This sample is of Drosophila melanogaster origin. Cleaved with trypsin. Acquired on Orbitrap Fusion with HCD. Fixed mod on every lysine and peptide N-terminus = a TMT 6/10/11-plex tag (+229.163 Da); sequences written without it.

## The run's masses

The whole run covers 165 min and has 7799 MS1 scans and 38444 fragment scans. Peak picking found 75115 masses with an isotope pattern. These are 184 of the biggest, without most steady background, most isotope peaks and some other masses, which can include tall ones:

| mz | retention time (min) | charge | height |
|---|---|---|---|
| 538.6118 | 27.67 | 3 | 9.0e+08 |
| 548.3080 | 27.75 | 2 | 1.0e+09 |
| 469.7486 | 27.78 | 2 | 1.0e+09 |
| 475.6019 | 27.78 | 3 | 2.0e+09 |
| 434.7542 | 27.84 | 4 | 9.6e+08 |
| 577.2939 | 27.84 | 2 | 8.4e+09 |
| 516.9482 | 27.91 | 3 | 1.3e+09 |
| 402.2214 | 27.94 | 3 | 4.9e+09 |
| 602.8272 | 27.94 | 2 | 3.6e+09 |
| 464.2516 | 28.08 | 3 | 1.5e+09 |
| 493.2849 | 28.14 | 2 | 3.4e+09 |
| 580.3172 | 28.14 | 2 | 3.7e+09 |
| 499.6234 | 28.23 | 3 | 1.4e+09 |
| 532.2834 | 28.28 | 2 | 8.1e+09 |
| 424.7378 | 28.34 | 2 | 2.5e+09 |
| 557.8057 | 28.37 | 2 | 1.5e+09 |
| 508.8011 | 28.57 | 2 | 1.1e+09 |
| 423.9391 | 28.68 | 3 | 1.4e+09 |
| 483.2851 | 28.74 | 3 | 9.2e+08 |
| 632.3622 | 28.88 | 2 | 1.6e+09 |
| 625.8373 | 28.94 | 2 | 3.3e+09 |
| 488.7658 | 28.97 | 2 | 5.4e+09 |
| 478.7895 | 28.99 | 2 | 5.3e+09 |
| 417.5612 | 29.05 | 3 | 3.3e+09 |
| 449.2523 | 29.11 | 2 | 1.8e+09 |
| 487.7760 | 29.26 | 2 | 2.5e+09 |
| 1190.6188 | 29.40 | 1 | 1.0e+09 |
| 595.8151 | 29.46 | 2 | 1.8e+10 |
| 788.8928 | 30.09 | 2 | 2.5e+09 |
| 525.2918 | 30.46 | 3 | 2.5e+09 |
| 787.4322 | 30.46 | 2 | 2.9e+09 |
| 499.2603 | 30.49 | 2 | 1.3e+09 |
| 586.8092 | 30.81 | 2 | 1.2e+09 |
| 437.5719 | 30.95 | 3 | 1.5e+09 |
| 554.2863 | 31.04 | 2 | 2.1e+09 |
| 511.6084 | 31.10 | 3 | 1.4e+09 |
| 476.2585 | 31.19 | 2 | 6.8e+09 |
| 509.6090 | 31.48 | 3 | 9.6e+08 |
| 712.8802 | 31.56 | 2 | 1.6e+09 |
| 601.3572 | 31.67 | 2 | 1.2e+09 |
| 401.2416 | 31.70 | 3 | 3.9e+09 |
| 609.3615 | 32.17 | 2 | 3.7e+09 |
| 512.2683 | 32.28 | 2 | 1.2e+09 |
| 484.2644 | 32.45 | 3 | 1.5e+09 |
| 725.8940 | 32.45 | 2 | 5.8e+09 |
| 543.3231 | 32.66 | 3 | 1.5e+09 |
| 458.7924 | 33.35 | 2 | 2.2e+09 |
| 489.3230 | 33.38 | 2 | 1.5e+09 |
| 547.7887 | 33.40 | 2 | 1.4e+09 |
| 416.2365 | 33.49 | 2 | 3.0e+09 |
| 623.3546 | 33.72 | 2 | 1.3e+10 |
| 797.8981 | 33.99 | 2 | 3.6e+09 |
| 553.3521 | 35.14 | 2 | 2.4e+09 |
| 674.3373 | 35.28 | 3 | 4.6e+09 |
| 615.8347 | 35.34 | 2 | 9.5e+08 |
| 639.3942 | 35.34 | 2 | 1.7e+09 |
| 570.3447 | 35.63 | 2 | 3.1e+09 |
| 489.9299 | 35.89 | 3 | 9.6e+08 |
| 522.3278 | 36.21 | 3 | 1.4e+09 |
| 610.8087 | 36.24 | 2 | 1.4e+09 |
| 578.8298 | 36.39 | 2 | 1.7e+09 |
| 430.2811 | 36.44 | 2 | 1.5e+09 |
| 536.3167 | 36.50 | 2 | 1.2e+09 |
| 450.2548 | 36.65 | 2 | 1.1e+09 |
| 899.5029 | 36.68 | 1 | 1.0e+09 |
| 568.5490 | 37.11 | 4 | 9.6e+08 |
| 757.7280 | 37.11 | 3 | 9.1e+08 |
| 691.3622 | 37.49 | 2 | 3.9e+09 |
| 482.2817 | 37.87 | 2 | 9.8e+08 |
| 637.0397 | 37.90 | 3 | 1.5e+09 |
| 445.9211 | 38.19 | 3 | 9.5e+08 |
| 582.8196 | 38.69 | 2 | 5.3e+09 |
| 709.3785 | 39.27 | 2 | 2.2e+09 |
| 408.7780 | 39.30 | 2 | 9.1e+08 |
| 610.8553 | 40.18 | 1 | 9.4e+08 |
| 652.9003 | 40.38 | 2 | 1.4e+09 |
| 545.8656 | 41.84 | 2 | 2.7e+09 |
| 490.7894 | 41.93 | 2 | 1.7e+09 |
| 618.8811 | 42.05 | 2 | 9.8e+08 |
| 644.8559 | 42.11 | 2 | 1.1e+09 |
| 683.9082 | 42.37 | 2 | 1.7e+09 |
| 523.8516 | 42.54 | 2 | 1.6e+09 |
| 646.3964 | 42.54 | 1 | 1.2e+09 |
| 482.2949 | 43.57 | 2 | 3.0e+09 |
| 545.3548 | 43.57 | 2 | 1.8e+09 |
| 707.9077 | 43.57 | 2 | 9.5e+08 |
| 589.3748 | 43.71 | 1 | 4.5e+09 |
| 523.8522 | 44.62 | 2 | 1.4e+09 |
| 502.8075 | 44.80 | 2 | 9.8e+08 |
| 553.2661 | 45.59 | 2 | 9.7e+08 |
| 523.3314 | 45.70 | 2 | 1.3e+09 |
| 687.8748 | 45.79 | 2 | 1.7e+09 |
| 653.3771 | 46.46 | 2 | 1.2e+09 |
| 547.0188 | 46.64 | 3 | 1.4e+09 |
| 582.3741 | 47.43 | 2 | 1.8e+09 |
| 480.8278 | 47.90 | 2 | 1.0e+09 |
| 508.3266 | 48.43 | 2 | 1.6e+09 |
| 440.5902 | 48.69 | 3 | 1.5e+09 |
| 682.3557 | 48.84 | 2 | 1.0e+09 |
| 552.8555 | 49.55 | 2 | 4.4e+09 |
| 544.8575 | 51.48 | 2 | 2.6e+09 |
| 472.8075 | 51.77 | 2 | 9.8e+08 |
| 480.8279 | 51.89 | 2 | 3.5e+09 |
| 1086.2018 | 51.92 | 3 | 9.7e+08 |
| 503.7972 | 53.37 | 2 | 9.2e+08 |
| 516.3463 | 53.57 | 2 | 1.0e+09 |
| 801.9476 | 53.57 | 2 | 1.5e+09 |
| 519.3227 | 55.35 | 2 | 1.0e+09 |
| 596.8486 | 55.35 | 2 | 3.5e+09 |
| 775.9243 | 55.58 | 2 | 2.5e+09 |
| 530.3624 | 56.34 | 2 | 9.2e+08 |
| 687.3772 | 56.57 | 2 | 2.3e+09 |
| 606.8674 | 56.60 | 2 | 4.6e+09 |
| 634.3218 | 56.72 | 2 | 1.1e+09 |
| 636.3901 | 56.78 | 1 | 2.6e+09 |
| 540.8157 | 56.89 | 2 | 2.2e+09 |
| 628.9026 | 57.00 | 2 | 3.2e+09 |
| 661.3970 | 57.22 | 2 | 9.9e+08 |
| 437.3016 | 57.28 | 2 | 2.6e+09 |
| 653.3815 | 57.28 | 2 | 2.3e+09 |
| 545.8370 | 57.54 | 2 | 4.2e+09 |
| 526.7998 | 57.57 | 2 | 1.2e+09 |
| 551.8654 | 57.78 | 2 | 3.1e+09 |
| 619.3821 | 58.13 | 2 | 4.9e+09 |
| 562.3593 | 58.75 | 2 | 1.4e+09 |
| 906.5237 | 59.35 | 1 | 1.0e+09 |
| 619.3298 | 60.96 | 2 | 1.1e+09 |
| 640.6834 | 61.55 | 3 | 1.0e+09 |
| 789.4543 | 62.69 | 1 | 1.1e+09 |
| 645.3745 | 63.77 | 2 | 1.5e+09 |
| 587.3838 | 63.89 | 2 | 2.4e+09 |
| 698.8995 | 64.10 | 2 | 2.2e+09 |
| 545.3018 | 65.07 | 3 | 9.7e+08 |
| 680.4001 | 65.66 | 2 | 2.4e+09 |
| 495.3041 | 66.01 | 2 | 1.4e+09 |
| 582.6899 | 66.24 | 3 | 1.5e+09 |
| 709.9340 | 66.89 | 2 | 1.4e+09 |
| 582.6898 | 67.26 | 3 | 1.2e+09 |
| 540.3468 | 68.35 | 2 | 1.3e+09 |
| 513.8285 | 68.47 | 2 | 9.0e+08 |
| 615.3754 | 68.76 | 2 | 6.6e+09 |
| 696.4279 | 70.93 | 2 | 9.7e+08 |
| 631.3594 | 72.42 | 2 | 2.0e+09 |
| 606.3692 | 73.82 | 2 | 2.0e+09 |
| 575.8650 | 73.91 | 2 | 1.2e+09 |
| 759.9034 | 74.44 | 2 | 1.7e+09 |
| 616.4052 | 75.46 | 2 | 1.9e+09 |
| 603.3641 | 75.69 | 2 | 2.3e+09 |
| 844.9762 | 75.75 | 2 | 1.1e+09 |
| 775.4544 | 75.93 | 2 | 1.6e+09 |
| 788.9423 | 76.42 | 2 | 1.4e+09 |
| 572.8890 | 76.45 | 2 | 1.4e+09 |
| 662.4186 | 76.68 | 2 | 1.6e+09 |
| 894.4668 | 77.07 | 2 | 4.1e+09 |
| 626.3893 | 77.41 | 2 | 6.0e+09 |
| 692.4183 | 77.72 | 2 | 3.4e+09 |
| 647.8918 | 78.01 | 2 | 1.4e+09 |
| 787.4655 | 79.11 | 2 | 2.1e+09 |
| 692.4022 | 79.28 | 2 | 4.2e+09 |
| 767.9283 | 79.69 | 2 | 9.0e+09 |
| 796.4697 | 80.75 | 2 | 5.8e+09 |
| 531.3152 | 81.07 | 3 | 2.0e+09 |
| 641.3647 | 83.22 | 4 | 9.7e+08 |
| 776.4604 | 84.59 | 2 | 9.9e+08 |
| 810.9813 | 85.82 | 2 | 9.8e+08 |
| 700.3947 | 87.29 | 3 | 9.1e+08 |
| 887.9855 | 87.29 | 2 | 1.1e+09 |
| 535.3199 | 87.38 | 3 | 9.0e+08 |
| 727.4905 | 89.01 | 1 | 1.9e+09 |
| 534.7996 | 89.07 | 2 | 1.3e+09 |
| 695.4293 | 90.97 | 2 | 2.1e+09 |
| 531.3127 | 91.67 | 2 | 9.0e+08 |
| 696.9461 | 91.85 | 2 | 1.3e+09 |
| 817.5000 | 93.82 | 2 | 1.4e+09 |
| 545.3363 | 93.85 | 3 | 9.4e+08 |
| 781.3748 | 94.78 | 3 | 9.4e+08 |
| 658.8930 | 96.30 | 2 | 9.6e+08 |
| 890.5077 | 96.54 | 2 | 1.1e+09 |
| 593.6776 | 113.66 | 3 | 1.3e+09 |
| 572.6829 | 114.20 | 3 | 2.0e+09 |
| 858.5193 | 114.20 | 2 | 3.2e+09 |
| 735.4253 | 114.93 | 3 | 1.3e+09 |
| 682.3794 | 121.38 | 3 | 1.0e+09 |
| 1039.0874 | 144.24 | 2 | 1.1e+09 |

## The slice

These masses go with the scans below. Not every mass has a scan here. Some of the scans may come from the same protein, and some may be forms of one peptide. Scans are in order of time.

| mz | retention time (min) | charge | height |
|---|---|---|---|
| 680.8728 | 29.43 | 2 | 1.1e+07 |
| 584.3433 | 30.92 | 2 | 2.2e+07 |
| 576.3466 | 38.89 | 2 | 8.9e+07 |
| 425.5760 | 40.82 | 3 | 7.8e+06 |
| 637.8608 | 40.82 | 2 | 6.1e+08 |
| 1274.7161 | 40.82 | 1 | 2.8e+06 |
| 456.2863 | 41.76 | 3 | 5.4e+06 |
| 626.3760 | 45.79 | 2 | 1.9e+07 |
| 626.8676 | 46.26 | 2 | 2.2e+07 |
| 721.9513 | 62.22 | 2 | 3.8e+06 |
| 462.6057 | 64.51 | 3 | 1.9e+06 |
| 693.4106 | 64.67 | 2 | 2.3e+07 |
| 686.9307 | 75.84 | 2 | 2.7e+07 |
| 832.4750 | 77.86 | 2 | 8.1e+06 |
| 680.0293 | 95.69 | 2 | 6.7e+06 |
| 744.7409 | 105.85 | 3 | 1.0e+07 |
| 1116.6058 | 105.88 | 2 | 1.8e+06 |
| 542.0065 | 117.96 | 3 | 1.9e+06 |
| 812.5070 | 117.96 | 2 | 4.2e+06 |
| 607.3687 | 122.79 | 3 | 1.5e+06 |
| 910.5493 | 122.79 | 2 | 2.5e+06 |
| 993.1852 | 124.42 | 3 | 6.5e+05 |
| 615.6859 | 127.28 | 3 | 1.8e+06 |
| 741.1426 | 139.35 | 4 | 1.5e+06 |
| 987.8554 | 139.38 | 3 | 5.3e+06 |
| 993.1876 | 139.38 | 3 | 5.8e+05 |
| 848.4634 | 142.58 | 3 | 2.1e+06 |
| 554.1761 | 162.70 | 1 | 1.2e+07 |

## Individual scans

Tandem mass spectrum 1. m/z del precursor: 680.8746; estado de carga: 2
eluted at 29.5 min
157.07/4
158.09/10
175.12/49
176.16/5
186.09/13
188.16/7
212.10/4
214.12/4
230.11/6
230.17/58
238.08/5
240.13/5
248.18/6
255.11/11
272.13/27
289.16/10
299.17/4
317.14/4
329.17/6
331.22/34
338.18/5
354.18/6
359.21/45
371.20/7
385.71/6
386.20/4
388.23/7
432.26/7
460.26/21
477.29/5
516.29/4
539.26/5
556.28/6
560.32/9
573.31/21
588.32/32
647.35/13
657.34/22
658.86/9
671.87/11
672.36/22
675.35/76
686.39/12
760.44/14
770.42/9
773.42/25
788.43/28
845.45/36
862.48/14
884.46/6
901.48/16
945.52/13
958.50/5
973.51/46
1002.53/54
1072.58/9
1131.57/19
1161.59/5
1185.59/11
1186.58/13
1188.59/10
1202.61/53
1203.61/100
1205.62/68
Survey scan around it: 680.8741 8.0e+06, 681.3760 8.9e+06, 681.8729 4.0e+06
Likeliest peptide: ETQSIGQVNR [0.99]
Protein: LP02760p (Syx8, Q6NP24)
Peaks accounted for: 175.12 (y1), 289.16 (y2), 388.23 (y3), 516.29 (y4), 573.31 (y5), 686.39 (y6), 773.42 (y7), 901.48 (y8), 1002.53 (y9), 359.21 (b1), 460.26 (b2), 588.32 (b3), 675.35 (b4), 788.43 (b5), 845.45 (b6), 973.51 (b7), 1072.58 (b8), 158.09 (y1-NH3), 272.13 (y2-NH3), 371.20 (y3-NH3), 556.28 (y5-NH3), 884.46 (y8-NH3), 657.34 (b4-H2O), 770.42 (b5-H2O), 331.22 (a1), 432.26 (a2), 560.32 (a3), 647.35 (a4), 760.44 (a5), 945.52 (a7), 671.87 (precursor-H2O²⁺), 672.36 (precursor-NH3²⁺), 186.09 (int GQ), 212.10 (int TQ-H2O), 214.12 (int VN), 230.11 (int TQ), 299.17 (int IGQ), 317.14 (int TQS), 386.20 (int QSIG), 230.17 (whole tag)

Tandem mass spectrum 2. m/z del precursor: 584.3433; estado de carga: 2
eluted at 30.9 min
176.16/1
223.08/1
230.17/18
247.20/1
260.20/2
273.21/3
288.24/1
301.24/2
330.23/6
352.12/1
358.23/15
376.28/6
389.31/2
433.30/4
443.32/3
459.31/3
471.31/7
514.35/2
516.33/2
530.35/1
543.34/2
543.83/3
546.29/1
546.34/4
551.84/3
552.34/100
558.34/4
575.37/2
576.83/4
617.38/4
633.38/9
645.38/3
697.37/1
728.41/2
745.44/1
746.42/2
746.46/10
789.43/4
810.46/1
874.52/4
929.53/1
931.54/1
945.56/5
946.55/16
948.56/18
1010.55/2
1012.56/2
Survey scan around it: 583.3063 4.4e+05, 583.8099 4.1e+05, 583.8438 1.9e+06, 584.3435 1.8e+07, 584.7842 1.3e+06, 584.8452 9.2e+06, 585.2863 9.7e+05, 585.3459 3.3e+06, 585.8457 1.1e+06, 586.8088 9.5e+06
Likeliest peptide: VAASSM[+15.9949]K [0.55] / none of these [0.45]
Protein: Uridine-cytidine kinase (Uck, Q9VC99), if the peptide is right
Peaks accounted for: 376.28 (y1), 697.37 (y4), 471.31 (b3), 558.34 (b4), 645.38 (b5), 459.31 (y2-CH4SO), 546.34 (y3-CH4SO), 633.38 (y4-CH4SO), 728.41 (b6-CH4SO), 301.24 (a1), 443.32 (a3), 530.35 (a4), 617.38 (a5), 552.34 (precursor-CH4SO²⁺), 230.17 (whole tag)

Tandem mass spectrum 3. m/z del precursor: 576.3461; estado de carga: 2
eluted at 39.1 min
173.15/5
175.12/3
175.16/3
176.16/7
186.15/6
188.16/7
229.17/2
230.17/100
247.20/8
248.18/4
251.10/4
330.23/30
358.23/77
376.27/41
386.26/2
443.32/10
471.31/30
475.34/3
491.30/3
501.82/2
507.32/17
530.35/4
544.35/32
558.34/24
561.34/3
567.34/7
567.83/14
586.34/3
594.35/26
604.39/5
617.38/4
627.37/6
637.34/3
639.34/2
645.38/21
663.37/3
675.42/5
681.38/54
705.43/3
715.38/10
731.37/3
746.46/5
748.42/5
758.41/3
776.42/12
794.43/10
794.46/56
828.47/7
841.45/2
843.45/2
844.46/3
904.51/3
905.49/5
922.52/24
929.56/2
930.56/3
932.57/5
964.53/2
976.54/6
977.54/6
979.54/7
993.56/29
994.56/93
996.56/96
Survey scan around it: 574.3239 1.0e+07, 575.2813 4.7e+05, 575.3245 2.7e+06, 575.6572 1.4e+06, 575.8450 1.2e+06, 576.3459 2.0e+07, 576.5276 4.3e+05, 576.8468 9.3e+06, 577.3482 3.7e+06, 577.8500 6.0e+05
Likeliest peptide: none found

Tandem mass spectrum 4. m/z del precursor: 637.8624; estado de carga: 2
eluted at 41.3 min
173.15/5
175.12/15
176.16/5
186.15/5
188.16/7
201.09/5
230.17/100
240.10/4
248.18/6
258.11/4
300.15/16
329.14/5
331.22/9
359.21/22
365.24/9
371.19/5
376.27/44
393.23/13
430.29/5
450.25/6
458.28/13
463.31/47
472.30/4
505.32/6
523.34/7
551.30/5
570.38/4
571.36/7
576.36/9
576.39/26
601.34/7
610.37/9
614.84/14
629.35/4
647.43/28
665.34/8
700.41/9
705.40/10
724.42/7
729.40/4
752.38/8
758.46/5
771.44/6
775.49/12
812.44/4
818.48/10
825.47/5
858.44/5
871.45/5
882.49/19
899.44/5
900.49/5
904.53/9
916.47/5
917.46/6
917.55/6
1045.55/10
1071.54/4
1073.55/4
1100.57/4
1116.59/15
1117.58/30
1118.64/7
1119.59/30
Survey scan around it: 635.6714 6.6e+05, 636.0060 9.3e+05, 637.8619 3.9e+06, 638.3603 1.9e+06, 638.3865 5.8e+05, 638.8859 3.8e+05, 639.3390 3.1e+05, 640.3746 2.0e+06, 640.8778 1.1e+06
Likeliest peptide: YGTNSFK [0.99]
Protein: Disco-interacting protein 2 (DIP2, Q9W0S9)
Peaks accounted for: 376.27 (y1), 523.34 (y2), 610.37 (y3), 724.42 (y4), 825.47 (y5), 882.49 (y6), 393.23 (b1), 450.25 (b2), 551.30 (b3), 665.34 (b4), 752.38 (b5), 899.44 (b6), 365.24 (a1), 871.45 (a6), 629.35 (precursor-NH3²⁺), 230.17 (whole tag)

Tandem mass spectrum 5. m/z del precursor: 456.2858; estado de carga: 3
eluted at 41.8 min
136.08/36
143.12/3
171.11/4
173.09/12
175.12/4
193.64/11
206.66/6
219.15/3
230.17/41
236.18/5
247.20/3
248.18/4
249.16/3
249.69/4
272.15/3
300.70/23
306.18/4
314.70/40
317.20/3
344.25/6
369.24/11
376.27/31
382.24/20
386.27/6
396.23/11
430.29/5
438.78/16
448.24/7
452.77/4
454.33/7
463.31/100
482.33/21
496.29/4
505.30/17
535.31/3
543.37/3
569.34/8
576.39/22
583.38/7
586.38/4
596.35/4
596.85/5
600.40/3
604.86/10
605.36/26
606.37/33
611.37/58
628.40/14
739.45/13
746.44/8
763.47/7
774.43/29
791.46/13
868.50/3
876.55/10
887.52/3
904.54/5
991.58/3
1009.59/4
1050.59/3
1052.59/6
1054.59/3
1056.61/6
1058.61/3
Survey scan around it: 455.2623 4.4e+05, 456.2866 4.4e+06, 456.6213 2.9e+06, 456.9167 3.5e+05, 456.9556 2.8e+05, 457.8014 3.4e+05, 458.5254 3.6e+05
Likeliest peptide: RIEYISK [0.99]
Protein: Probable prefoldin subunit 6 (Pfdn6, Q9VW56)
Peaks accounted for: 376.27 (y1), 463.31 (y2), 576.39 (y3), 739.45 (y4), 868.50 (y5), 386.27 (b1), 193.64 (b1²⁺), 628.40 (b3), 314.70 (b3²⁺), 791.46 (b4), 396.23 (b4²⁺), 904.54 (b5), 452.77 (b5²⁺), 991.58 (b6), 496.29 (b6²⁺), 482.33 (b2-NH3), 611.37 (b3-NH3), 774.43 (b4-NH3), 887.52 (b5-NH3), 600.40 (a3), 763.47 (a4), 876.55 (a5), 136.08 (immonium Y), 230.17 (whole tag)

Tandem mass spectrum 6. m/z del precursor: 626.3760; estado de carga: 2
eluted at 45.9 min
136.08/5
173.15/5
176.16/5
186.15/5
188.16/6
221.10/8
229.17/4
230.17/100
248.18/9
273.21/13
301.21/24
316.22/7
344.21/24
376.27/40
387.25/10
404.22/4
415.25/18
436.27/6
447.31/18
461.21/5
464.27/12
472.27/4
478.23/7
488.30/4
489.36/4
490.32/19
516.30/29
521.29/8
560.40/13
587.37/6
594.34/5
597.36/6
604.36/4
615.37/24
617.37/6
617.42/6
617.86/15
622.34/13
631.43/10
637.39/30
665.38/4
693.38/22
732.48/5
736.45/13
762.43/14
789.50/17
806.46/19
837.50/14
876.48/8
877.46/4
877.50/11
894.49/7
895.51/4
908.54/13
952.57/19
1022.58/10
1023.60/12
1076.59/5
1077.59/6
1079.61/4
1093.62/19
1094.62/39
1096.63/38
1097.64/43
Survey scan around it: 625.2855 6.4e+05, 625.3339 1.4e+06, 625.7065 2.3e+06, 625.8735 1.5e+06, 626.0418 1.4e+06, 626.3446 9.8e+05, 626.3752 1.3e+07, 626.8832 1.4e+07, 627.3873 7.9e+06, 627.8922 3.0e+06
Likeliest peptide: NATVFNK [0.99]
Protein: Glyoxylate reductase/hydroxypyruvate reductase (CG31674, Q6AWS3)
Peaks accounted for: 376.27 (y1), 490.32 (y2), 637.39 (y3), 736.45 (y4), 837.50 (y5), 908.54 (y6), 344.21 (b1), 415.25 (b2), 516.30 (b3), 615.37 (b4), 762.43 (b5), 876.48 (b6), 597.36 (b4-H2O), 316.22 (a1), 387.25 (a2), 488.30 (a3), 587.37 (a4), 617.37 (precursor-H2O²⁺), 617.86 (precursor-NH3²⁺), 230.17 (whole tag)

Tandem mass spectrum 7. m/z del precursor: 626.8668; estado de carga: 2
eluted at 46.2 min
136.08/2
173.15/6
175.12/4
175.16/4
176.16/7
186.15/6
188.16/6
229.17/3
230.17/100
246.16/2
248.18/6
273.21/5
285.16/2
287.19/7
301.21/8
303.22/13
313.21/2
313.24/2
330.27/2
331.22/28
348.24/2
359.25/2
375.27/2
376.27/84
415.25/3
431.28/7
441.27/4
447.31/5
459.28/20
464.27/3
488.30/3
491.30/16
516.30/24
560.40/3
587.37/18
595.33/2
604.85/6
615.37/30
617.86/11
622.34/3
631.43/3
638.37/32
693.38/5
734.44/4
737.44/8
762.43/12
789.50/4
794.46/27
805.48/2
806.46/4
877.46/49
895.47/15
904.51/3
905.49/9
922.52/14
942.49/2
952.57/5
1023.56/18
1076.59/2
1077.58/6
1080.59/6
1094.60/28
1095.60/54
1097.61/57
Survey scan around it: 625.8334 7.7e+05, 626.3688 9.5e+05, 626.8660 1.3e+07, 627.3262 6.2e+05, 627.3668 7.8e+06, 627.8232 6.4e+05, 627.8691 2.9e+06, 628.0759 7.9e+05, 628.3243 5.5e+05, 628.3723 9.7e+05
Likeliest peptide: TQGVFDK [0.99]
Protein: NADH dehydrogenase [ubiquinone] 1 alpha subcomplex subunit 8 (CG3683-RA, B3DML8)
Peaks accounted for: 376.27 (y1), 491.30 (y2), 638.37 (y3), 737.44 (y4), 794.46 (y5), 922.52 (y6), 331.22 (b1), 459.28 (b2), 516.30 (b3), 615.37 (b4), 762.43 (b5), 877.46 (b6), 359.25 (y1-NH3), 904.51 (y6-H2O), 905.49 (y6-NH3), 441.27 (b2-H2O), 303.22 (a1), 431.28 (a2), 488.30 (a3), 587.37 (a4), 734.44 (a5), 617.86 (precursor-H2O²⁺), 285.16 (int QGV), 230.17 (whole tag)

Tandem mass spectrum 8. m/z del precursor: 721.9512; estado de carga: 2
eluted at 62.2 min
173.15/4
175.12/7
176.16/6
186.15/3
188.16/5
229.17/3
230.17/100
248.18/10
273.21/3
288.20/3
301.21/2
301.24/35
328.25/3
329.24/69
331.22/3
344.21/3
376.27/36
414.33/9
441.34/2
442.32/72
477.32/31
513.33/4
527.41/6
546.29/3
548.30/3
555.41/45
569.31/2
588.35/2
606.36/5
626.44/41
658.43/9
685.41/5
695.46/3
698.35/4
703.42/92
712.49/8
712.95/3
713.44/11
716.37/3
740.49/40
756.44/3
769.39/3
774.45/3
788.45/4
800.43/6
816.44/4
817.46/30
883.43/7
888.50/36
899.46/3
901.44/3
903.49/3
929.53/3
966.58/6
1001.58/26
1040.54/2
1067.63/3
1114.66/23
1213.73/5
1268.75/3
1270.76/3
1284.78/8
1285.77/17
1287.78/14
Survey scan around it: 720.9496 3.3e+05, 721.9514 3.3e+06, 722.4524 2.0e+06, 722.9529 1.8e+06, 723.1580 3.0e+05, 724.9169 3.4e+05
Likeliest peptide: VIIANPETK [0.99]
Protein: Disco-interacting protein 2 (DIP2, Q9W0S9)
Peaks accounted for: 376.27 (y1), 477.32 (y2), 606.36 (y3), 703.42 (y4), 817.46 (y5), 888.50 (y6), 1001.58 (y7), 1114.66 (y8), 329.24 (b1), 442.32 (b2), 555.41 (b3), 626.44 (b4), 740.49 (b5), 966.58 (b7), 1067.63 (b8), 588.35 (y3-H2O), 685.41 (y4-H2O), 800.43 (y5-NH3), 301.24 (a1), 414.33 (a2), 527.41 (a3), 712.49 (a5), 712.95 (precursor-H2O²⁺), 713.44 (precursor-NH3²⁺), 230.17 (whole tag)

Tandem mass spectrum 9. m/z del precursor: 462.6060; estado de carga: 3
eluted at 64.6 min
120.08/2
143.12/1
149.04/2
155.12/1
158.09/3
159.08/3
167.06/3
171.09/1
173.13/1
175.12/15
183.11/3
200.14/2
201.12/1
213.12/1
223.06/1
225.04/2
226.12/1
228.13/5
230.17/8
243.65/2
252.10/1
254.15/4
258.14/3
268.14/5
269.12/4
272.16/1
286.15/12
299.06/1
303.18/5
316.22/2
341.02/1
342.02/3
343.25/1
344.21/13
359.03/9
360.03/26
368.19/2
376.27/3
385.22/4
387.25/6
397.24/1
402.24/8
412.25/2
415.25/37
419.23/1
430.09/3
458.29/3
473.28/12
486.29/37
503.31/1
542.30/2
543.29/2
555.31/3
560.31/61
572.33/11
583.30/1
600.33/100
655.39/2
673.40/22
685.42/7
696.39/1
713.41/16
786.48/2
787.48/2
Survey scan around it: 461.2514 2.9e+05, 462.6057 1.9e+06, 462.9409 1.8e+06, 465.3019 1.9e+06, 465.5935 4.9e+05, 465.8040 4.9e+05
Likeliest peptide: NAANILSAVQR [0.99]
Protein: RE33981p (anon-EST:Posey268, Q9W5T4)
Peaks accounted for: 175.12 (y1), 303.18 (y2), 402.24 (y3), 473.28 (y4), 560.31 (y5), 673.40 (y6), 786.48 (y7), 344.21 (b1), 415.25 (b2), 486.29 (b3), 600.33 (b4), 713.41 (b5), 158.09 (y1-NH3), 286.15 (y2-NH3), 385.22 (y3-NH3), 542.30 (y5-H2O), 543.29 (y5-NH3), 655.39 (y6-H2O), 397.24 (b2-H2O), 583.30 (b4-NH3), 696.39 (b5-NH3), 316.22 (a1), 387.25 (a2), 458.29 (a3), 572.33 (a4), 685.42 (a5), 159.08 (int SA), 173.13 (int LS-CO), 183.11 (int LS-H2O), 200.14 (int NI-CO), 201.12 (int LS), 228.13 (int NI), 254.15 (int LSA-H2O), 258.14 (int SAV), 272.16 (int LSA), 230.17 (whole tag)

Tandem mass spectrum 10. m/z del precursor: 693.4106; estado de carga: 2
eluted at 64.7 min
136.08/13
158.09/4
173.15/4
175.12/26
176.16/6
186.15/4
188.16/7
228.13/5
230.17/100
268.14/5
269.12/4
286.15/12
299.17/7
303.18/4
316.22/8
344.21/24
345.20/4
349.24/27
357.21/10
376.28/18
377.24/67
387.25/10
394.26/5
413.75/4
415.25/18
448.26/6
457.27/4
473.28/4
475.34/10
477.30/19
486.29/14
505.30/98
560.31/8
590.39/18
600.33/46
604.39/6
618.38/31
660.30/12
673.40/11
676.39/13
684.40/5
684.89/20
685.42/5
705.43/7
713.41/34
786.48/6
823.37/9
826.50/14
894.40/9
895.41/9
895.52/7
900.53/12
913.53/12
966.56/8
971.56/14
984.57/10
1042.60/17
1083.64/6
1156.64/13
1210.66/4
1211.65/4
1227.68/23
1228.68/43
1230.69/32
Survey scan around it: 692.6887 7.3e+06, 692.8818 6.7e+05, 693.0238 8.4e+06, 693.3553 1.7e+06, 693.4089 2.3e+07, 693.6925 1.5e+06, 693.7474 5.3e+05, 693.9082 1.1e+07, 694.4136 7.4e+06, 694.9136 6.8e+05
Same neutral mass as scan 9, at another charge and at about the same time. Shared peaks include scan 9's b4, b5, y1, y2, y4, y5, y6 and y7.
Likeliest peptide: NAANILSAVQR [0.90]
Protein: RE33981p (anon-EST:Posey268, Q9W5T4)
Peaks accounted for: 175.12 (y1), 303.18 (y2), 473.28 (y4), 560.31 (y5), 673.40 (y6), 786.48 (y7), 900.53 (y8), 971.56 (y9), 1042.60 (y10), 344.21 (b1), 415.25 (b2), 486.29 (b3), 600.33 (b4), 713.41 (b5), 826.50 (b6), 913.53 (b7), 984.57 (b8), 1083.64 (b9), 158.09 (y1-NH3), 286.15 (y2-NH3), 895.52 (b7-H2O), 966.56 (b8-H2O), 316.22 (a1), 387.25 (a2), 685.42 (a5), 684.40 (precursor-H2O²⁺), 684.89 (precursor-NH3²⁺), 299.17 (int ANI), 230.17 (whole tag)

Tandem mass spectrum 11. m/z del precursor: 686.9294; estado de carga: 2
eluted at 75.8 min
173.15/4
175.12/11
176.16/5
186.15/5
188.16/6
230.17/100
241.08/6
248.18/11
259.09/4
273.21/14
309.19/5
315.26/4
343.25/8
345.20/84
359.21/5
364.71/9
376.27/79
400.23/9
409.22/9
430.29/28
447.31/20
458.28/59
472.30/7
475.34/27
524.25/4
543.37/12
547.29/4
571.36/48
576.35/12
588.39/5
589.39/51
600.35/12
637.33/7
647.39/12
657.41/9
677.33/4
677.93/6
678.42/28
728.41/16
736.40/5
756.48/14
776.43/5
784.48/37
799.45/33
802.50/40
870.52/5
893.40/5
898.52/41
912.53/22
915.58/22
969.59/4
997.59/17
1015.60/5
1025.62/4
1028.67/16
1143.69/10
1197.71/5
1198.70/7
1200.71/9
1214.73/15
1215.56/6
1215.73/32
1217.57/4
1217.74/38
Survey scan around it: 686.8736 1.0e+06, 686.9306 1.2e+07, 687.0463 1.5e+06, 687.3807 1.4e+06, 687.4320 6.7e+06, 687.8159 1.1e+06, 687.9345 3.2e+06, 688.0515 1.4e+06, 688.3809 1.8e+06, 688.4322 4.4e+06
Likeliest peptide: DLLNVNVK [0.99]
Protein: Alkaline phosphatase 4 (Alp4, Q24238)
Peaks accounted for: 376.27 (y1), 475.34 (y2), 589.39 (y3), 802.50 (y5), 915.58 (y6), 1028.67 (y7), 345.20 (b1), 458.28 (b2), 571.36 (b3), 784.48 (b5), 898.52 (b6), 997.59 (b7), 430.29 (a2), 543.37 (a3), 756.48 (a5), 870.52 (a6), 969.59 (a7), 677.93 (precursor-H2O²⁺), 678.42 (precursor-NH3²⁺), 230.17 (whole tag)
Apparently also in the isolation window: LEQQALLEEEAEAK, 3+, precursor 687.05. Ions: 447.31 (y2), 472.30 (b2), 576.35 (y3), 600.35 (b3), 647.39 (y4), 728.41 (b4), 776.43 (y5), 799.45 (b5), 912.53 (b6), 1025.62 (b7)

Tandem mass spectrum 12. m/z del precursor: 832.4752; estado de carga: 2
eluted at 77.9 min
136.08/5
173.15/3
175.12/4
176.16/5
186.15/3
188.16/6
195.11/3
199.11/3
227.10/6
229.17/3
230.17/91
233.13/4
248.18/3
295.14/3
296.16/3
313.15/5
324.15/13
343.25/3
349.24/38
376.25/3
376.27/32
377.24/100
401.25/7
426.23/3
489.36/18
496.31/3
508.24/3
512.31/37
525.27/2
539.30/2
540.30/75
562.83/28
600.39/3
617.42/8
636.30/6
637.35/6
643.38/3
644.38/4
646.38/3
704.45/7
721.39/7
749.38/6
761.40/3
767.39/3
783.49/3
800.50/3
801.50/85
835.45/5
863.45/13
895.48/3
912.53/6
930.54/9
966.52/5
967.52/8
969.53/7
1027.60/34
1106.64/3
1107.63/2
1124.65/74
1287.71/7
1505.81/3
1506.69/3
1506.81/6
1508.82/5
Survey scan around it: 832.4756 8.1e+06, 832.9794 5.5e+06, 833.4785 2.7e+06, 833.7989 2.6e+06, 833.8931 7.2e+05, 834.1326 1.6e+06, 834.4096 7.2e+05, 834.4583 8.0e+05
Likeliest peptide: FYPPEPSQLK [0.99]
Protein: Protein 4.1 homolog (cora, Q9V8R9)
Peaks accounted for: 376.27 (y1), 489.36 (y2), 617.42 (y3), 704.45 (y4), 801.50 (y5), 401.25 (y5²⁺), 930.54 (y6), 1027.60 (y7), 1124.65 (y8), 562.83 (y8²⁺), 1287.71 (y9), 377.24 (b1), 540.30 (b2), 637.35 (b3), 863.45 (b5), 600.39 (y3-NH3), 783.49 (y5-H2O), 912.53 (y6-H2O), 1106.64 (y8-H2O), 1107.63 (y8-NH3), 349.24 (a1), 512.31 (a2), 835.45 (a5), 195.11 (int PP), 199.11 (int PE-CO), 227.10 (int PE), 295.14 (int PSQ-H2O), 313.15 (int PSQ), 324.15 (int PPE), 426.23 (int PSQL), 508.24 (int PPEPS), 636.30 (int PPEPSQ), 136.08 (immonium Y), 230.17 (whole tag)

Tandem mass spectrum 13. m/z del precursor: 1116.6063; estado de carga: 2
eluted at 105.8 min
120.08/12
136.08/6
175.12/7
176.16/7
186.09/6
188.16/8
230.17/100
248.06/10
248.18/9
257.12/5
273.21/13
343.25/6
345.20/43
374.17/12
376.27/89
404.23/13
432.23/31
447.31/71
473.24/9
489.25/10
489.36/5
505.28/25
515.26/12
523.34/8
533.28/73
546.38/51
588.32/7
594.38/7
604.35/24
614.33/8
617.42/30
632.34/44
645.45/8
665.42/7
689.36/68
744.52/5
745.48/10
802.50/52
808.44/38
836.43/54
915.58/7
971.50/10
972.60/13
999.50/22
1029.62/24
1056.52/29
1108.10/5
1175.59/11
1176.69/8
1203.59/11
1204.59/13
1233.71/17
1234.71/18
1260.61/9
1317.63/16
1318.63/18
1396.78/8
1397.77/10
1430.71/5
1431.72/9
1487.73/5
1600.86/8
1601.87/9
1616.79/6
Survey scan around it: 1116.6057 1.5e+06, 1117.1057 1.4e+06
Likeliest peptide: DSTVGFYGFGGIGQAVAK [0.99]
Protein: Glyoxylate reductase/hydroxypyruvate reductase (CG31674, Q6AWS3)
Peaks accounted for: 376.27 (y1), 447.31 (y2), 546.38 (y3), 617.42 (y4), 745.48 (y5), 802.50 (y6), 915.58 (y7), 972.60 (y8), 1029.62 (y9), 1176.69 (y10), 1233.71 (y11), 1396.78 (y12), 1600.86 (y14), 345.20 (b1), 432.23 (b2), 533.28 (b3), 632.34 (b4), 689.36 (b5), 836.43 (b6), 999.50 (b7), 1056.52 (b8), 1203.59 (b9), 1260.61 (b10), 1317.63 (b11), 1430.71 (b12), 1487.73 (b13), 515.26 (b3-H2O), 614.33 (b4-H2O), 404.23 (a2), 505.28 (a3), 604.35 (a4), 808.44 (a6), 971.50 (a7), 1175.59 (a9), 1108.10 (precursor-NH3²⁺), 186.09 (int GQ), 257.12 (int GQA), 120.08 (immonium F), 136.08 (immonium Y), 230.17 (whole tag), 1204.59 (b9 M+1), 1234.71 (y11 M+1), 1318.63 (b11 M+1), 1397.77 (y12 M+1), 1601.87 (y14 M+1)

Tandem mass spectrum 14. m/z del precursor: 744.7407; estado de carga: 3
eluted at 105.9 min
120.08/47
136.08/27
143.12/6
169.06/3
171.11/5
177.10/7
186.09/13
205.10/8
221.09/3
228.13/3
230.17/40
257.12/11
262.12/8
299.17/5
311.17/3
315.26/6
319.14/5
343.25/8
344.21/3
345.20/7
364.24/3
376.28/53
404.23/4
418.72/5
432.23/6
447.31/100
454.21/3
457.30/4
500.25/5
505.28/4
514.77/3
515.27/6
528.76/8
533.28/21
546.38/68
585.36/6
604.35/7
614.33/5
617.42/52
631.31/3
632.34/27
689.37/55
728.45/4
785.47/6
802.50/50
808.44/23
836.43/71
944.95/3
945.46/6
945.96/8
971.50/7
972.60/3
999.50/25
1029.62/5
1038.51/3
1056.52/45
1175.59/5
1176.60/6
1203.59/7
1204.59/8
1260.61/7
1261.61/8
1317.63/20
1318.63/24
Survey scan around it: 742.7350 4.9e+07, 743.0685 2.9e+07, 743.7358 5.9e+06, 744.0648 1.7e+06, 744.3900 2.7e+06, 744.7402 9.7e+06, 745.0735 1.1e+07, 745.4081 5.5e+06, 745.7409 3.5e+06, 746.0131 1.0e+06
The same neutral mass as scan 13, in a different charge state and at about the same time. Recurring here: scan 13's b11, y1, y2, y3, y4, y6, y8 and y9.
Likeliest peptide: DSTVGFYGFGGIGQAVAK [0.99]
Protein: Glyoxylate reductase/hydroxypyruvate reductase (CG31674, Q6AWS3)
Peaks accounted for: 376.28 (y1), 447.31 (y2), 546.38 (y3), 617.42 (y4), 802.50 (y6), 972.60 (y8), 1029.62 (y9), 345.20 (b1), 432.23 (b2), 533.28 (b3), 632.34 (b4), 689.37 (b5), 836.43 (b6), 999.50 (b7), 1056.52 (b8), 1203.59 (b9), 1260.61 (b10), 1317.63 (b11), 728.45 (y5-NH3), 785.47 (y6-NH3), 515.27 (b3-H2O), 614.33 (b4-H2O), 1038.51 (b8-H2O), 505.28 (a3), 604.35 (a4), 808.44 (a6), 971.50 (a7), 1175.59 (a9), 143.12 (int GI-CO), 171.11 (int GI), 177.10 (int GF-CO), 186.09 (int GQ), 205.10 (int GF), 221.09 (int YG), 228.13 (int GGI), 257.12 (int GQA), 262.12 (int GFG), 299.17 (int IGQ), 319.14 (int GFGG), 120.08 (immonium F), 136.08 (immonium Y), 230.17 (whole tag), 1176.60 (a9 M+1), 1204.59 (b9 M+1), 1261.61 (b10 M+1), 1318.63 (b11 M+1)

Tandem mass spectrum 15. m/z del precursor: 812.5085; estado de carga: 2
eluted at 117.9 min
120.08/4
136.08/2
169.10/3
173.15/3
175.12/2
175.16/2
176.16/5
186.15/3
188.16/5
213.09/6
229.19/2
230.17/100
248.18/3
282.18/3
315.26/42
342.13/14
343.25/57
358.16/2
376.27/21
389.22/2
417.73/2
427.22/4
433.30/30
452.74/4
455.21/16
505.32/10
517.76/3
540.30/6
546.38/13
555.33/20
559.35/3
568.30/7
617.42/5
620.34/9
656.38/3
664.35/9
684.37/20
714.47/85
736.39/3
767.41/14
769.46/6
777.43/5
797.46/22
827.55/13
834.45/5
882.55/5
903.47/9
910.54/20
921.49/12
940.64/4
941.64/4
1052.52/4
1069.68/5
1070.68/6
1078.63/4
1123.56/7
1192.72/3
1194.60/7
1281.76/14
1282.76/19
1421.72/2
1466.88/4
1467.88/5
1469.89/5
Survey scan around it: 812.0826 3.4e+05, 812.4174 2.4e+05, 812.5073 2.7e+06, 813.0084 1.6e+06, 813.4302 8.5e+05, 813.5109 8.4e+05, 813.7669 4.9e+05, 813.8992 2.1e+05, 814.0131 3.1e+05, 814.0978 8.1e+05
Likeliest peptide: LPDELLPAIGK [0.99]
Protein: Uncharacterized protein, isoform C (CG1295, M9MRV7)
Peaks accounted for: 376.27 (y1), 433.30 (y2), 546.38 (y3), 617.42 (y4), 714.47 (y5), 827.55 (y6), 940.64 (y7), 1069.68 (y8), 1281.76 (y10), 343.25 (b1), 555.33 (b3), 684.37 (b4), 797.46 (b5), 910.54 (b6), 1078.63 (b8), 315.26 (a1), 656.38 (a4), 769.46 (a5), 882.55 (a6), 169.10 (int PA), 213.09 (int PD), 282.18 (int LPA), 342.13 (int PDE), 358.16 (int DEL), 455.21 (int PDEL), 568.30 (int PDELL), 230.17 (whole tag), 941.64 (y7 M+1), 1070.68 (y8 M+1), 1282.76 (y10 M+1)

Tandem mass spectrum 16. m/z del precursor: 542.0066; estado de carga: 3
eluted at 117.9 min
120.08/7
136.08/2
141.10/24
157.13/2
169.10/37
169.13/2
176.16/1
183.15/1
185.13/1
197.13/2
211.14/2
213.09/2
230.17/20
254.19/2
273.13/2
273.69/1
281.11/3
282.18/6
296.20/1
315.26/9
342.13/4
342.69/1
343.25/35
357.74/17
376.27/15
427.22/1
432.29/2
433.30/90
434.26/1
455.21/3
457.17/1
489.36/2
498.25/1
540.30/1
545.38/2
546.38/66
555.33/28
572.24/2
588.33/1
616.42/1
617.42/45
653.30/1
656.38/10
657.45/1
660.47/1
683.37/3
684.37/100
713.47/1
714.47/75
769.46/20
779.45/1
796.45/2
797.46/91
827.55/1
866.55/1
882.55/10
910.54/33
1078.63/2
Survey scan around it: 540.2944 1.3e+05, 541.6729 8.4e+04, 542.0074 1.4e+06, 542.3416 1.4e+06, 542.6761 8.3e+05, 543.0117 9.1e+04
Same neutral mass as scan 15, at another charge and at about the same time. The peaks in common include that scan's b6, b8, y1, y2, y3, y4, y5 and y6.
Likeliest peptide: LPDELLPAIGK [0.99]
Protein: Uncharacterized protein, isoform C (CG1295, M9MRV7)
Peaks accounted for: 376.27 (y1), 433.30 (y2), 546.38 (y3), 273.69 (y3²⁺), 617.42 (y4), 714.47 (y5), 357.74 (y5²⁺), 827.55 (y6), 343.25 (b1), 555.33 (b3), 684.37 (b4), 797.46 (b5), 910.54 (b6), 1078.63 (b8), 779.45 (b5-H2O), 315.26 (a1), 656.38 (a4), 769.46 (a5), 882.55 (a6), 141.10 (int PA-CO), 157.13 (int AI-CO), 169.10 (int PA), 183.15 (int LP-CO), 185.13 (int AI), 211.14 (int LP), 213.09 (int PD), 282.18 (int LPA), 342.13 (int PDE), 455.21 (int PDEL), 230.17 (whole tag)

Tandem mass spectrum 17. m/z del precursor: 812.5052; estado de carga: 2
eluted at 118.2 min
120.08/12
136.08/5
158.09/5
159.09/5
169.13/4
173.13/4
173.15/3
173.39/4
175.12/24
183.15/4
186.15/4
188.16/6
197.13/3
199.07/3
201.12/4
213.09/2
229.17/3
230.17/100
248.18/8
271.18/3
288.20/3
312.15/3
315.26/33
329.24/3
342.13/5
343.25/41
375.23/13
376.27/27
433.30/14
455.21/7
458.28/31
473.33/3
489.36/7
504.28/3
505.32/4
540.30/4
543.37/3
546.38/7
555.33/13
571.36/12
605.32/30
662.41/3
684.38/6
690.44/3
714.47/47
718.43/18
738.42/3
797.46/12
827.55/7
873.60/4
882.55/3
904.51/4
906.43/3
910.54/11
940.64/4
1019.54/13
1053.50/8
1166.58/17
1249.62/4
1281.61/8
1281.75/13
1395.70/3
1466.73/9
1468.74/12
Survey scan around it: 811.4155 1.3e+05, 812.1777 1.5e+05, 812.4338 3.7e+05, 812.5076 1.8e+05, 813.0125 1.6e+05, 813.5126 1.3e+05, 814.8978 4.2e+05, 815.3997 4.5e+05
The same neutral mass as scan 16, at another charge and at about the same time. Shared peaks include that scan's b4, b5, b6, y1, y2, y3, y5 and y6.
Likeliest peptide: LPDELLPAIGK [0.99]
Protein: Uncharacterized protein, isoform C (CG1295, M9MRV7)
Peaks accounted for: 376.27 (y1), 433.30 (y2), 546.38 (y3), 714.47 (y5), 827.55 (y6), 940.64 (y7), 1281.75 (y10), 343.25 (b1), 555.33 (b3), 684.38 (b4), 797.46 (b5), 910.54 (b6), 315.26 (a1), 882.55 (a6), 342.13 (int PDE), 455.21 (int PDEL), 230.17 (whole tag)

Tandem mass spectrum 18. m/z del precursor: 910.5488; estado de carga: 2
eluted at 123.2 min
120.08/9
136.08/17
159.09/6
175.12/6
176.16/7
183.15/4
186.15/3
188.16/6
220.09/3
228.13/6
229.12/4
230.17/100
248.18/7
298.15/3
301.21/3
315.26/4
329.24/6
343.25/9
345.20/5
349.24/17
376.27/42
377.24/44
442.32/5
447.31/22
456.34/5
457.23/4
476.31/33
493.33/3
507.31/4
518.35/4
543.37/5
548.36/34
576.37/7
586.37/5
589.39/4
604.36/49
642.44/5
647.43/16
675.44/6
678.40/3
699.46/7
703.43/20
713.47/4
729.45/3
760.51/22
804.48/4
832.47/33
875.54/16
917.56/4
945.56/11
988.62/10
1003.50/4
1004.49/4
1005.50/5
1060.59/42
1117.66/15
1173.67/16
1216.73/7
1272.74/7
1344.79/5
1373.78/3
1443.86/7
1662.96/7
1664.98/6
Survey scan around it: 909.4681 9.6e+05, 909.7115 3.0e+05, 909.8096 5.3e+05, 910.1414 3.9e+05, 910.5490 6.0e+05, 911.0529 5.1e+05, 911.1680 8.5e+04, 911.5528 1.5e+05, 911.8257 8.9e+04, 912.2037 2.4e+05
Likeliest peptide: FVQVEIDLVTAK [0.99]
Protein: Isoform Embryonic of Tropomyosin-2 (Tm2, P09491-2) (or a close relative)
Peaks accounted for: 376.27 (y1), 447.31 (y2), 548.36 (y3), 647.43 (y4), 760.51 (y5), 875.54 (y6), 988.62 (y7), 1117.66 (y8), 1216.73 (y9), 1344.79 (y10), 1443.86 (y11), 377.24 (b1), 476.31 (b2), 604.36 (b3), 703.43 (b4), 832.47 (b5), 945.56 (b6), 1060.59 (b7), 1173.67 (b8), 1272.74 (b9), 1373.78 (b10), 349.24 (a1), 576.37 (a3), 675.44 (a4), 804.48 (a5), 917.56 (a6), 228.13 (int VQ), 229.12 (int VE), 457.23 (int VEID), 120.08 (immonium F), 230.17 (whole tag)

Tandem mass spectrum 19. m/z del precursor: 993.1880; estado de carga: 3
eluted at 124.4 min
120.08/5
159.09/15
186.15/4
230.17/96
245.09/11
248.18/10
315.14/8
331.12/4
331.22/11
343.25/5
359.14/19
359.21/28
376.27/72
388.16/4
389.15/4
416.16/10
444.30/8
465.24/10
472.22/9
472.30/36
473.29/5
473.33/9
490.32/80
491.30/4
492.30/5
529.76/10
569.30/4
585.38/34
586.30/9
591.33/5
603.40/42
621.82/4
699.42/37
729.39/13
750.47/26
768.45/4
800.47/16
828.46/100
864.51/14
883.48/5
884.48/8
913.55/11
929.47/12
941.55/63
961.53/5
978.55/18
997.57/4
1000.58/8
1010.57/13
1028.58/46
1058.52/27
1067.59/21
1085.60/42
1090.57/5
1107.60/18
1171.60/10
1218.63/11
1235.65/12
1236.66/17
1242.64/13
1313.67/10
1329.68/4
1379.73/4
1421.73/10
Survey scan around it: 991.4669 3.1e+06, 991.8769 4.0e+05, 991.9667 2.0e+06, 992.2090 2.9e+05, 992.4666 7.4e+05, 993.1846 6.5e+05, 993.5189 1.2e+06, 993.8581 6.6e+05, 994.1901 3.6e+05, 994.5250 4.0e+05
Likeliest peptide: ELINELSGPM[+15.9949]NLWQENNFINK [0.99]
Protein: UDP-glucuronosyltransferase (Ugt35B1, Q9XYN3)
Peaks accounted for: 376.27 (y1), 490.32 (y2), 603.40 (y3), 750.47 (y4), 864.51 (y5), 978.55 (y6), 1107.60 (y7), 1235.65 (y8), 1421.73 (y9), 359.21 (b1), 472.30 (b2), 585.38 (b3), 699.42 (b4), 828.46 (b5), 941.55 (b6), 1028.58 (b7), 1085.60 (b8), 1329.68 (b10), 473.29 (y2-NH3), 961.53 (y6-NH3), 1090.57 (y7-NH3), 1218.63 (y8-NH3), 1010.57 (b7-H2O), 1067.59 (b8-H2O), 1379.73 (b11-CH4SO), 331.22 (a1), 444.30 (a2), 800.47 (a5), 913.55 (a6), 1000.58 (a7), 245.09 (int PM[+15.9949]), 315.14 (int WQ), 359.14 (int PM[+15.9949]N), 389.15 (int SGPM[+15.9949]), 416.16 (int GPM[+15.9949]N), 472.22 (int PM[+15.9949]NL), 120.08 (immonium F), 159.09 (immonium W), 230.17 (whole tag), 1236.66 (y8 M+1)

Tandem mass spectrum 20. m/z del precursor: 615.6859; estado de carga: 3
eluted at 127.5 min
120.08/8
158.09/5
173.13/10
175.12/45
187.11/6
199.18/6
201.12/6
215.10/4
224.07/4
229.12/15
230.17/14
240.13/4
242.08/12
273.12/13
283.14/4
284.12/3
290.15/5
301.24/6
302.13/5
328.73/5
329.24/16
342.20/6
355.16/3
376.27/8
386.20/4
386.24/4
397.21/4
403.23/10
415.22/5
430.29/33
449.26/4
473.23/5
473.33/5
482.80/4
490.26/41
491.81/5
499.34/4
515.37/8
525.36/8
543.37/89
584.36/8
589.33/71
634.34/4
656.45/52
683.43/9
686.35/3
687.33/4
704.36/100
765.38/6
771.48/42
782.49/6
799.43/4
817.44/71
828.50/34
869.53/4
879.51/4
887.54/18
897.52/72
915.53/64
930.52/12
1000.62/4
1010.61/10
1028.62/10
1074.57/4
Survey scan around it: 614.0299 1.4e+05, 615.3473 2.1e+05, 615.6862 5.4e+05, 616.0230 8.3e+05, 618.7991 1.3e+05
Likeliest peptide: VTLLDGSLLDVSIDR [0.99]
Protein: Protein 4.1 homolog (cora, Q9V8R9)
Peaks accounted for: 175.12 (y1), 290.15 (y2), 403.23 (y3), 490.26 (y4), 589.33 (y5), 704.36 (y6), 817.44 (y7), 930.52 (y8), 1074.57 (y10), 329.24 (b1), 430.29 (b2), 543.37 (b3), 656.45 (b4), 771.48 (b5), 828.50 (b6), 915.53 (b7), 1028.62 (b8), 158.09 (y1-NH3), 273.12 (y2-NH3), 386.20 (y3-NH3), 473.23 (y4-NH3), 686.35 (y6-H2O), 687.33 (y6-NH3), 799.43 (y7-H2O), 525.36 (b3-H2O), 897.52 (b7-H2O), 1010.61 (b8-H2O), 301.24 (a1), 515.37 (a3), 887.54 (a7), 1000.62 (a8), 173.13 (int SL-CO), 187.11 (int VS), 201.12 (int SL), 215.10 (int DV), 229.12 (int LD), 284.12 (int DVS-H2O), 302.13 (int DVS), 342.20 (int LLD), 415.22 (int LDVS), 230.17 (whole tag)

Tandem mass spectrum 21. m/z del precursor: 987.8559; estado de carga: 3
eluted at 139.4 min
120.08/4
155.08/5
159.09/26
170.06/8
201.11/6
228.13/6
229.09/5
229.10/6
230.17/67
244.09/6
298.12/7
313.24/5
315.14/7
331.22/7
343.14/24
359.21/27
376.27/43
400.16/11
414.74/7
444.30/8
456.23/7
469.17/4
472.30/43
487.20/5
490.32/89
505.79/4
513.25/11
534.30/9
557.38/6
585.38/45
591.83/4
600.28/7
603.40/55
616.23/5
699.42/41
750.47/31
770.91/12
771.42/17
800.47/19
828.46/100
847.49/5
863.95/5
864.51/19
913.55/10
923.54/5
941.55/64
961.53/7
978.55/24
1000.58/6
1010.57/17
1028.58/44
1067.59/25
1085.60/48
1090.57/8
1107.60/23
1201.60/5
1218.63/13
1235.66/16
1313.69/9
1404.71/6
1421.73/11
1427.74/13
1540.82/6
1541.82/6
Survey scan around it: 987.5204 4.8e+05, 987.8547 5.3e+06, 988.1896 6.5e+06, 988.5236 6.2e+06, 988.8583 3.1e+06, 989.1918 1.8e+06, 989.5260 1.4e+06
Against scan 19, the neutral mass is about 16.00 Da lighter. Shared peaks include that scan's y2, y3, y4, y5, y6, y7, y8 and y9. Shifted by that mass: scan 19's b10 to 1313.69.
Likeliest peptide: ELINELSGPMNLWQENNFINK [0.99]
Protein: UDP-glucuronosyltransferase (Ugt35B1, Q9XYN3)
Peaks accounted for: 376.27 (y1), 490.32 (y2), 603.40 (y3), 750.47 (y4), 864.51 (y5), 978.55 (y6), 1107.60 (y7), 1235.66 (y8), 1421.73 (y9), 359.21 (b1), 472.30 (b2), 585.38 (b3), 699.42 (b4), 828.46 (b5), 941.55 (b6), 1028.58 (b7), 1085.60 (b8), 1313.69 (b10), 1427.74 (b11), 1540.82 (b12), 847.49 (y5-NH3), 961.53 (y6-NH3), 1090.57 (y7-NH3), 1218.63 (y8-NH3), 1404.71 (y9-NH3), 923.54 (b6-H2O), 1010.57 (b7-H2O), 1067.59 (b8-H2O), 331.22 (a1), 444.30 (a2), 557.38 (a3), 800.47 (a5), 913.55 (a6), 1000.58 (a7), 155.08 (int GP), 201.11 (int PM-CO), 228.13 (int IN), 229.09 (int NN), 229.10 (int PM), 244.09 (int NE), 315.14 (int WQ), 343.14 (int PMN), 400.16 (int GPMN), 456.23 (int PMNL), 120.08 (immonium F), 159.09 (immonium W), 230.17 (whole tag), 1541.82 (b12 M+1)

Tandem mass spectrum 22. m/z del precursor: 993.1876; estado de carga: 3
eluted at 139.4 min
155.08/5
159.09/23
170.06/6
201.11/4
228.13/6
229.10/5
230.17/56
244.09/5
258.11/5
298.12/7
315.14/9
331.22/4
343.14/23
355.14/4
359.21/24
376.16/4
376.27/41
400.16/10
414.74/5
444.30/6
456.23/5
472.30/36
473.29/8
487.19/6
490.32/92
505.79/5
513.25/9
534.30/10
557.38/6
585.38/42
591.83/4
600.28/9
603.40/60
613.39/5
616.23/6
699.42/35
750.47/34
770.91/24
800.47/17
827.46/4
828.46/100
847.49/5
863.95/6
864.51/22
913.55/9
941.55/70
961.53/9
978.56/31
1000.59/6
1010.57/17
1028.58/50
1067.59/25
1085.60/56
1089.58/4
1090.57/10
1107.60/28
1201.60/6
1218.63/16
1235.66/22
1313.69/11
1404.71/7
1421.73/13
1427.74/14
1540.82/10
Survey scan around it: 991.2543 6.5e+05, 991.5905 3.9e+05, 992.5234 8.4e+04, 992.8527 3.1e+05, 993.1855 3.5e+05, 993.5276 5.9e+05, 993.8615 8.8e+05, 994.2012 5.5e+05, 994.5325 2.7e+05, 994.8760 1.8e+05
Likeliest peptide: ELINELSGPMNLW[+15.9949]QENNFINK [0.50] / ELINELSGPM[+15.9949]NLWQENNFINK [0.50]
These differ only in where the modification sits.
Protein: UDP-glucuronosyltransferase (Ugt35B1, Q9XYN3)
Peaks accounted for (first sequence): 376.27 (y1), 490.32 (y2), 603.40 (y3), 750.47 (y4), 864.51 (y5), 978.56 (y6), 1107.60 (y7), 1235.66 (y8), 359.21 (b1), 472.30 (b2), 585.38 (b3), 699.42 (b4), 828.46 (b5), 941.55 (b6), 1028.58 (b7), 1085.60 (b8), 1313.69 (b10), 1427.74 (b11), 1540.82 (b12), 473.29 (y2-NH3), 847.49 (y5-NH3), 961.53 (y6-NH3), 1089.58 (y7-H2O), 1090.57 (y7-NH3), 1218.63 (y8-NH3), 1010.57 (b7-H2O), 1067.59 (b8-H2O), 331.22 (a1), 444.30 (a2), 557.38 (a3), 800.47 (a5), 913.55 (a6), 1000.59 (a7), 155.08 (int GP), 201.11 (int PM-CO), 228.13 (int IN), 229.10 (int PM), 244.09 (int NE), 258.11 (int QE), 343.14 (int PMN), 376.16 (int NNF), 400.16 (int GPMN), 456.23 (int PMNL), 159.09 (immonium W), 230.17 (whole tag)

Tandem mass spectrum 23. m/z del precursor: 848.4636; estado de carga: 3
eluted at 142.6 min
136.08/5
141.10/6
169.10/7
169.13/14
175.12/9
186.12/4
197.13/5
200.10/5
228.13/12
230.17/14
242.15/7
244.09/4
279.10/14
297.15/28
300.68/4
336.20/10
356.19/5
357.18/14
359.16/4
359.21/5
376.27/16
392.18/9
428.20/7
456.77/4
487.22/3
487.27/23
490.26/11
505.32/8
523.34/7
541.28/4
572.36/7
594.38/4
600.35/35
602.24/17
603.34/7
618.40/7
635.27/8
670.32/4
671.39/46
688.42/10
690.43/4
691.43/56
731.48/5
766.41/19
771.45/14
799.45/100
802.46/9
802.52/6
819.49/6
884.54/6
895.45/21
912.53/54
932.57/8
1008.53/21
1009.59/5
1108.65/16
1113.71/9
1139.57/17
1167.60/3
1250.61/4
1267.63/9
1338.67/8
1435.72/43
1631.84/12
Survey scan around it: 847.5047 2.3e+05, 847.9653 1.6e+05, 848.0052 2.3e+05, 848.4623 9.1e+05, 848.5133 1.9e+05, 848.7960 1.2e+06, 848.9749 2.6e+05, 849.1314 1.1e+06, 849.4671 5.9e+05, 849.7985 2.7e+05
Likeliest peptide: EQLAQLPVPAQMLEYLSVER [0.99]
Protein: LP02169p (Socs44A, Q7JVF1)
Peaks accounted for: 175.12 (y1), 490.26 (y4), 603.34 (y5), 766.41 (y6), 895.45 (y7), 1008.53 (y8), 1139.57 (y9), 1267.63 (y10), 1338.67 (y11), 1435.72 (y12), 1631.84 (y14), 359.21 (b1), 487.27 (b2), 600.35 (b3), 671.39 (b4), 799.45 (b5), 912.53 (b6), 1009.59 (b7), 1108.65 (b8), 1250.61 (y10-NH3), 572.36 (a3), 771.45 (a5), 884.54 (a6), 141.10 (int PA-CO), 169.10 (int PA), 169.13 (int PV-CO), 197.13 (int PV), 200.10 (int AQ), 242.15 (int QL), 297.15 (int PAQ), 428.20 (int PAQM), 541.28 (int PAQML), 670.32 (int PAQMLE), 136.08 (immonium Y), 230.17 (whole tag)

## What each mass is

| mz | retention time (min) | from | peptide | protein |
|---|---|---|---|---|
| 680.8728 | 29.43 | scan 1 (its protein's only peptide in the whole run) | ETQSIGQVNR | Syx8 (rests on one peptide) |
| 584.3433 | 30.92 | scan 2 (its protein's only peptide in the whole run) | VAASSM[+15.9949]K (uncertain) | Uck, if the peptide is right (rests on one peptide) |
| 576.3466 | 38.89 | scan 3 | no label | - |
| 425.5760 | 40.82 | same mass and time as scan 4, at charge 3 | YGTNSFK | DIP2 |
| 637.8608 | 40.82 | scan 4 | YGTNSFK | DIP2 |
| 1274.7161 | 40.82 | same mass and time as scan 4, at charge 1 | YGTNSFK | DIP2 |
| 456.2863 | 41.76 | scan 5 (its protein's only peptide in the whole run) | RIEYISK | Pfdn6 (rests on one peptide) |
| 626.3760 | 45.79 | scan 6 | NATVFNK | Glyoxylate reductase/hydroxypyruvate reductase (Q6AWS3) |
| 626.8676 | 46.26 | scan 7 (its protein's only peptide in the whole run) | TQGVFDK | NADH dehydrogenase [ubiquinone] 1 alpha subcomplex subunit 8 (B3DML8) (rests on one peptide) |
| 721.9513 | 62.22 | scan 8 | VIIANPETK | DIP2 |
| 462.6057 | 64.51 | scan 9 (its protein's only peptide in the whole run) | NAANILSAVQR | anon-EST:Posey268 (rests on one peptide) |
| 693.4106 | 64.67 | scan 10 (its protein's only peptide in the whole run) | NAANILSAVQR | anon-EST:Posey268 (rests on one peptide) |
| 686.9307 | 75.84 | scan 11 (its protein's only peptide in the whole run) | DLLNVNVK | Alp4 (rests on one peptide) |
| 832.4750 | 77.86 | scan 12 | FYPPEPSQLK | cora |
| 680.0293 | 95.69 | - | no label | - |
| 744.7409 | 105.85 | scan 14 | DSTVGFYGFGGIGQAVAK | Glyoxylate reductase/hydroxypyruvate reductase (Q6AWS3) |
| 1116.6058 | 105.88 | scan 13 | DSTVGFYGFGGIGQAVAK | Glyoxylate reductase/hydroxypyruvate reductase (Q6AWS3) |
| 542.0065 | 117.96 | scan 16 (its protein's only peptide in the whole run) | LPDELLPAIGK | Uncharacterized protein, isoform C (M9MRV7) (rests on one peptide) |
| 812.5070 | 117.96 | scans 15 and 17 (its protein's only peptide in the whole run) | LPDELLPAIGK | Uncharacterized protein, isoform C (M9MRV7) (rests on one peptide) |
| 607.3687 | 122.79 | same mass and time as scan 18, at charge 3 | FVQVEIDLVTAK | Tm2 (or a close relative) |
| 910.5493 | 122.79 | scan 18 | FVQVEIDLVTAK | Tm2 (or a close relative) |
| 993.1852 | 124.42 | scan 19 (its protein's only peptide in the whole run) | ELINELSGPM[+15.9949]NLWQENNFINK | Ugt35B1 (rests on one peptide) |
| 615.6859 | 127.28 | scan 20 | VTLLDGSLLDVSIDR | cora |
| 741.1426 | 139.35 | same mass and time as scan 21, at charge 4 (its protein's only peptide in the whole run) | ELINELSGPMNLWQENNFINK | Ugt35B1 (rests on one peptide) |
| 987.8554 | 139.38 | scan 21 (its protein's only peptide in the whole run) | ELINELSGPMNLWQENNFINK | Ugt35B1 (rests on one peptide) |
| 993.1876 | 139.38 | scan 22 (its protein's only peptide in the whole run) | ELINELSGPMNLW[+15.9949]QENNFINK (site uncertain) | Ugt35B1 (rests on one peptide) |
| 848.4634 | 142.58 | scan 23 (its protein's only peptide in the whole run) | EQLAQLPVPAQMLEYLSVER | Socs44A (rests on one peptide) |
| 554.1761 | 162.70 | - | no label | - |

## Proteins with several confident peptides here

- Scans 4 and 8: 2 peptides of Disco-interacting protein 2 (DIP2, Q9W0S9). These scans cover residues 456-462 and 1520-1528 of its 1773 residues.
- Scans 6, 13 and 14: 2 peptides of Glyoxylate reductase/hydroxypyruvate reductase (CG31674, Q6AWS3). These scans cover residues 152-169 and 227-233 of its 327 residues.
- Scans 12 and 20: 2 peptides of Protein 4.1 homolog (cora, Q9V8R9). These scans cover residues 36-50 and 110-119 of its 1698 residues.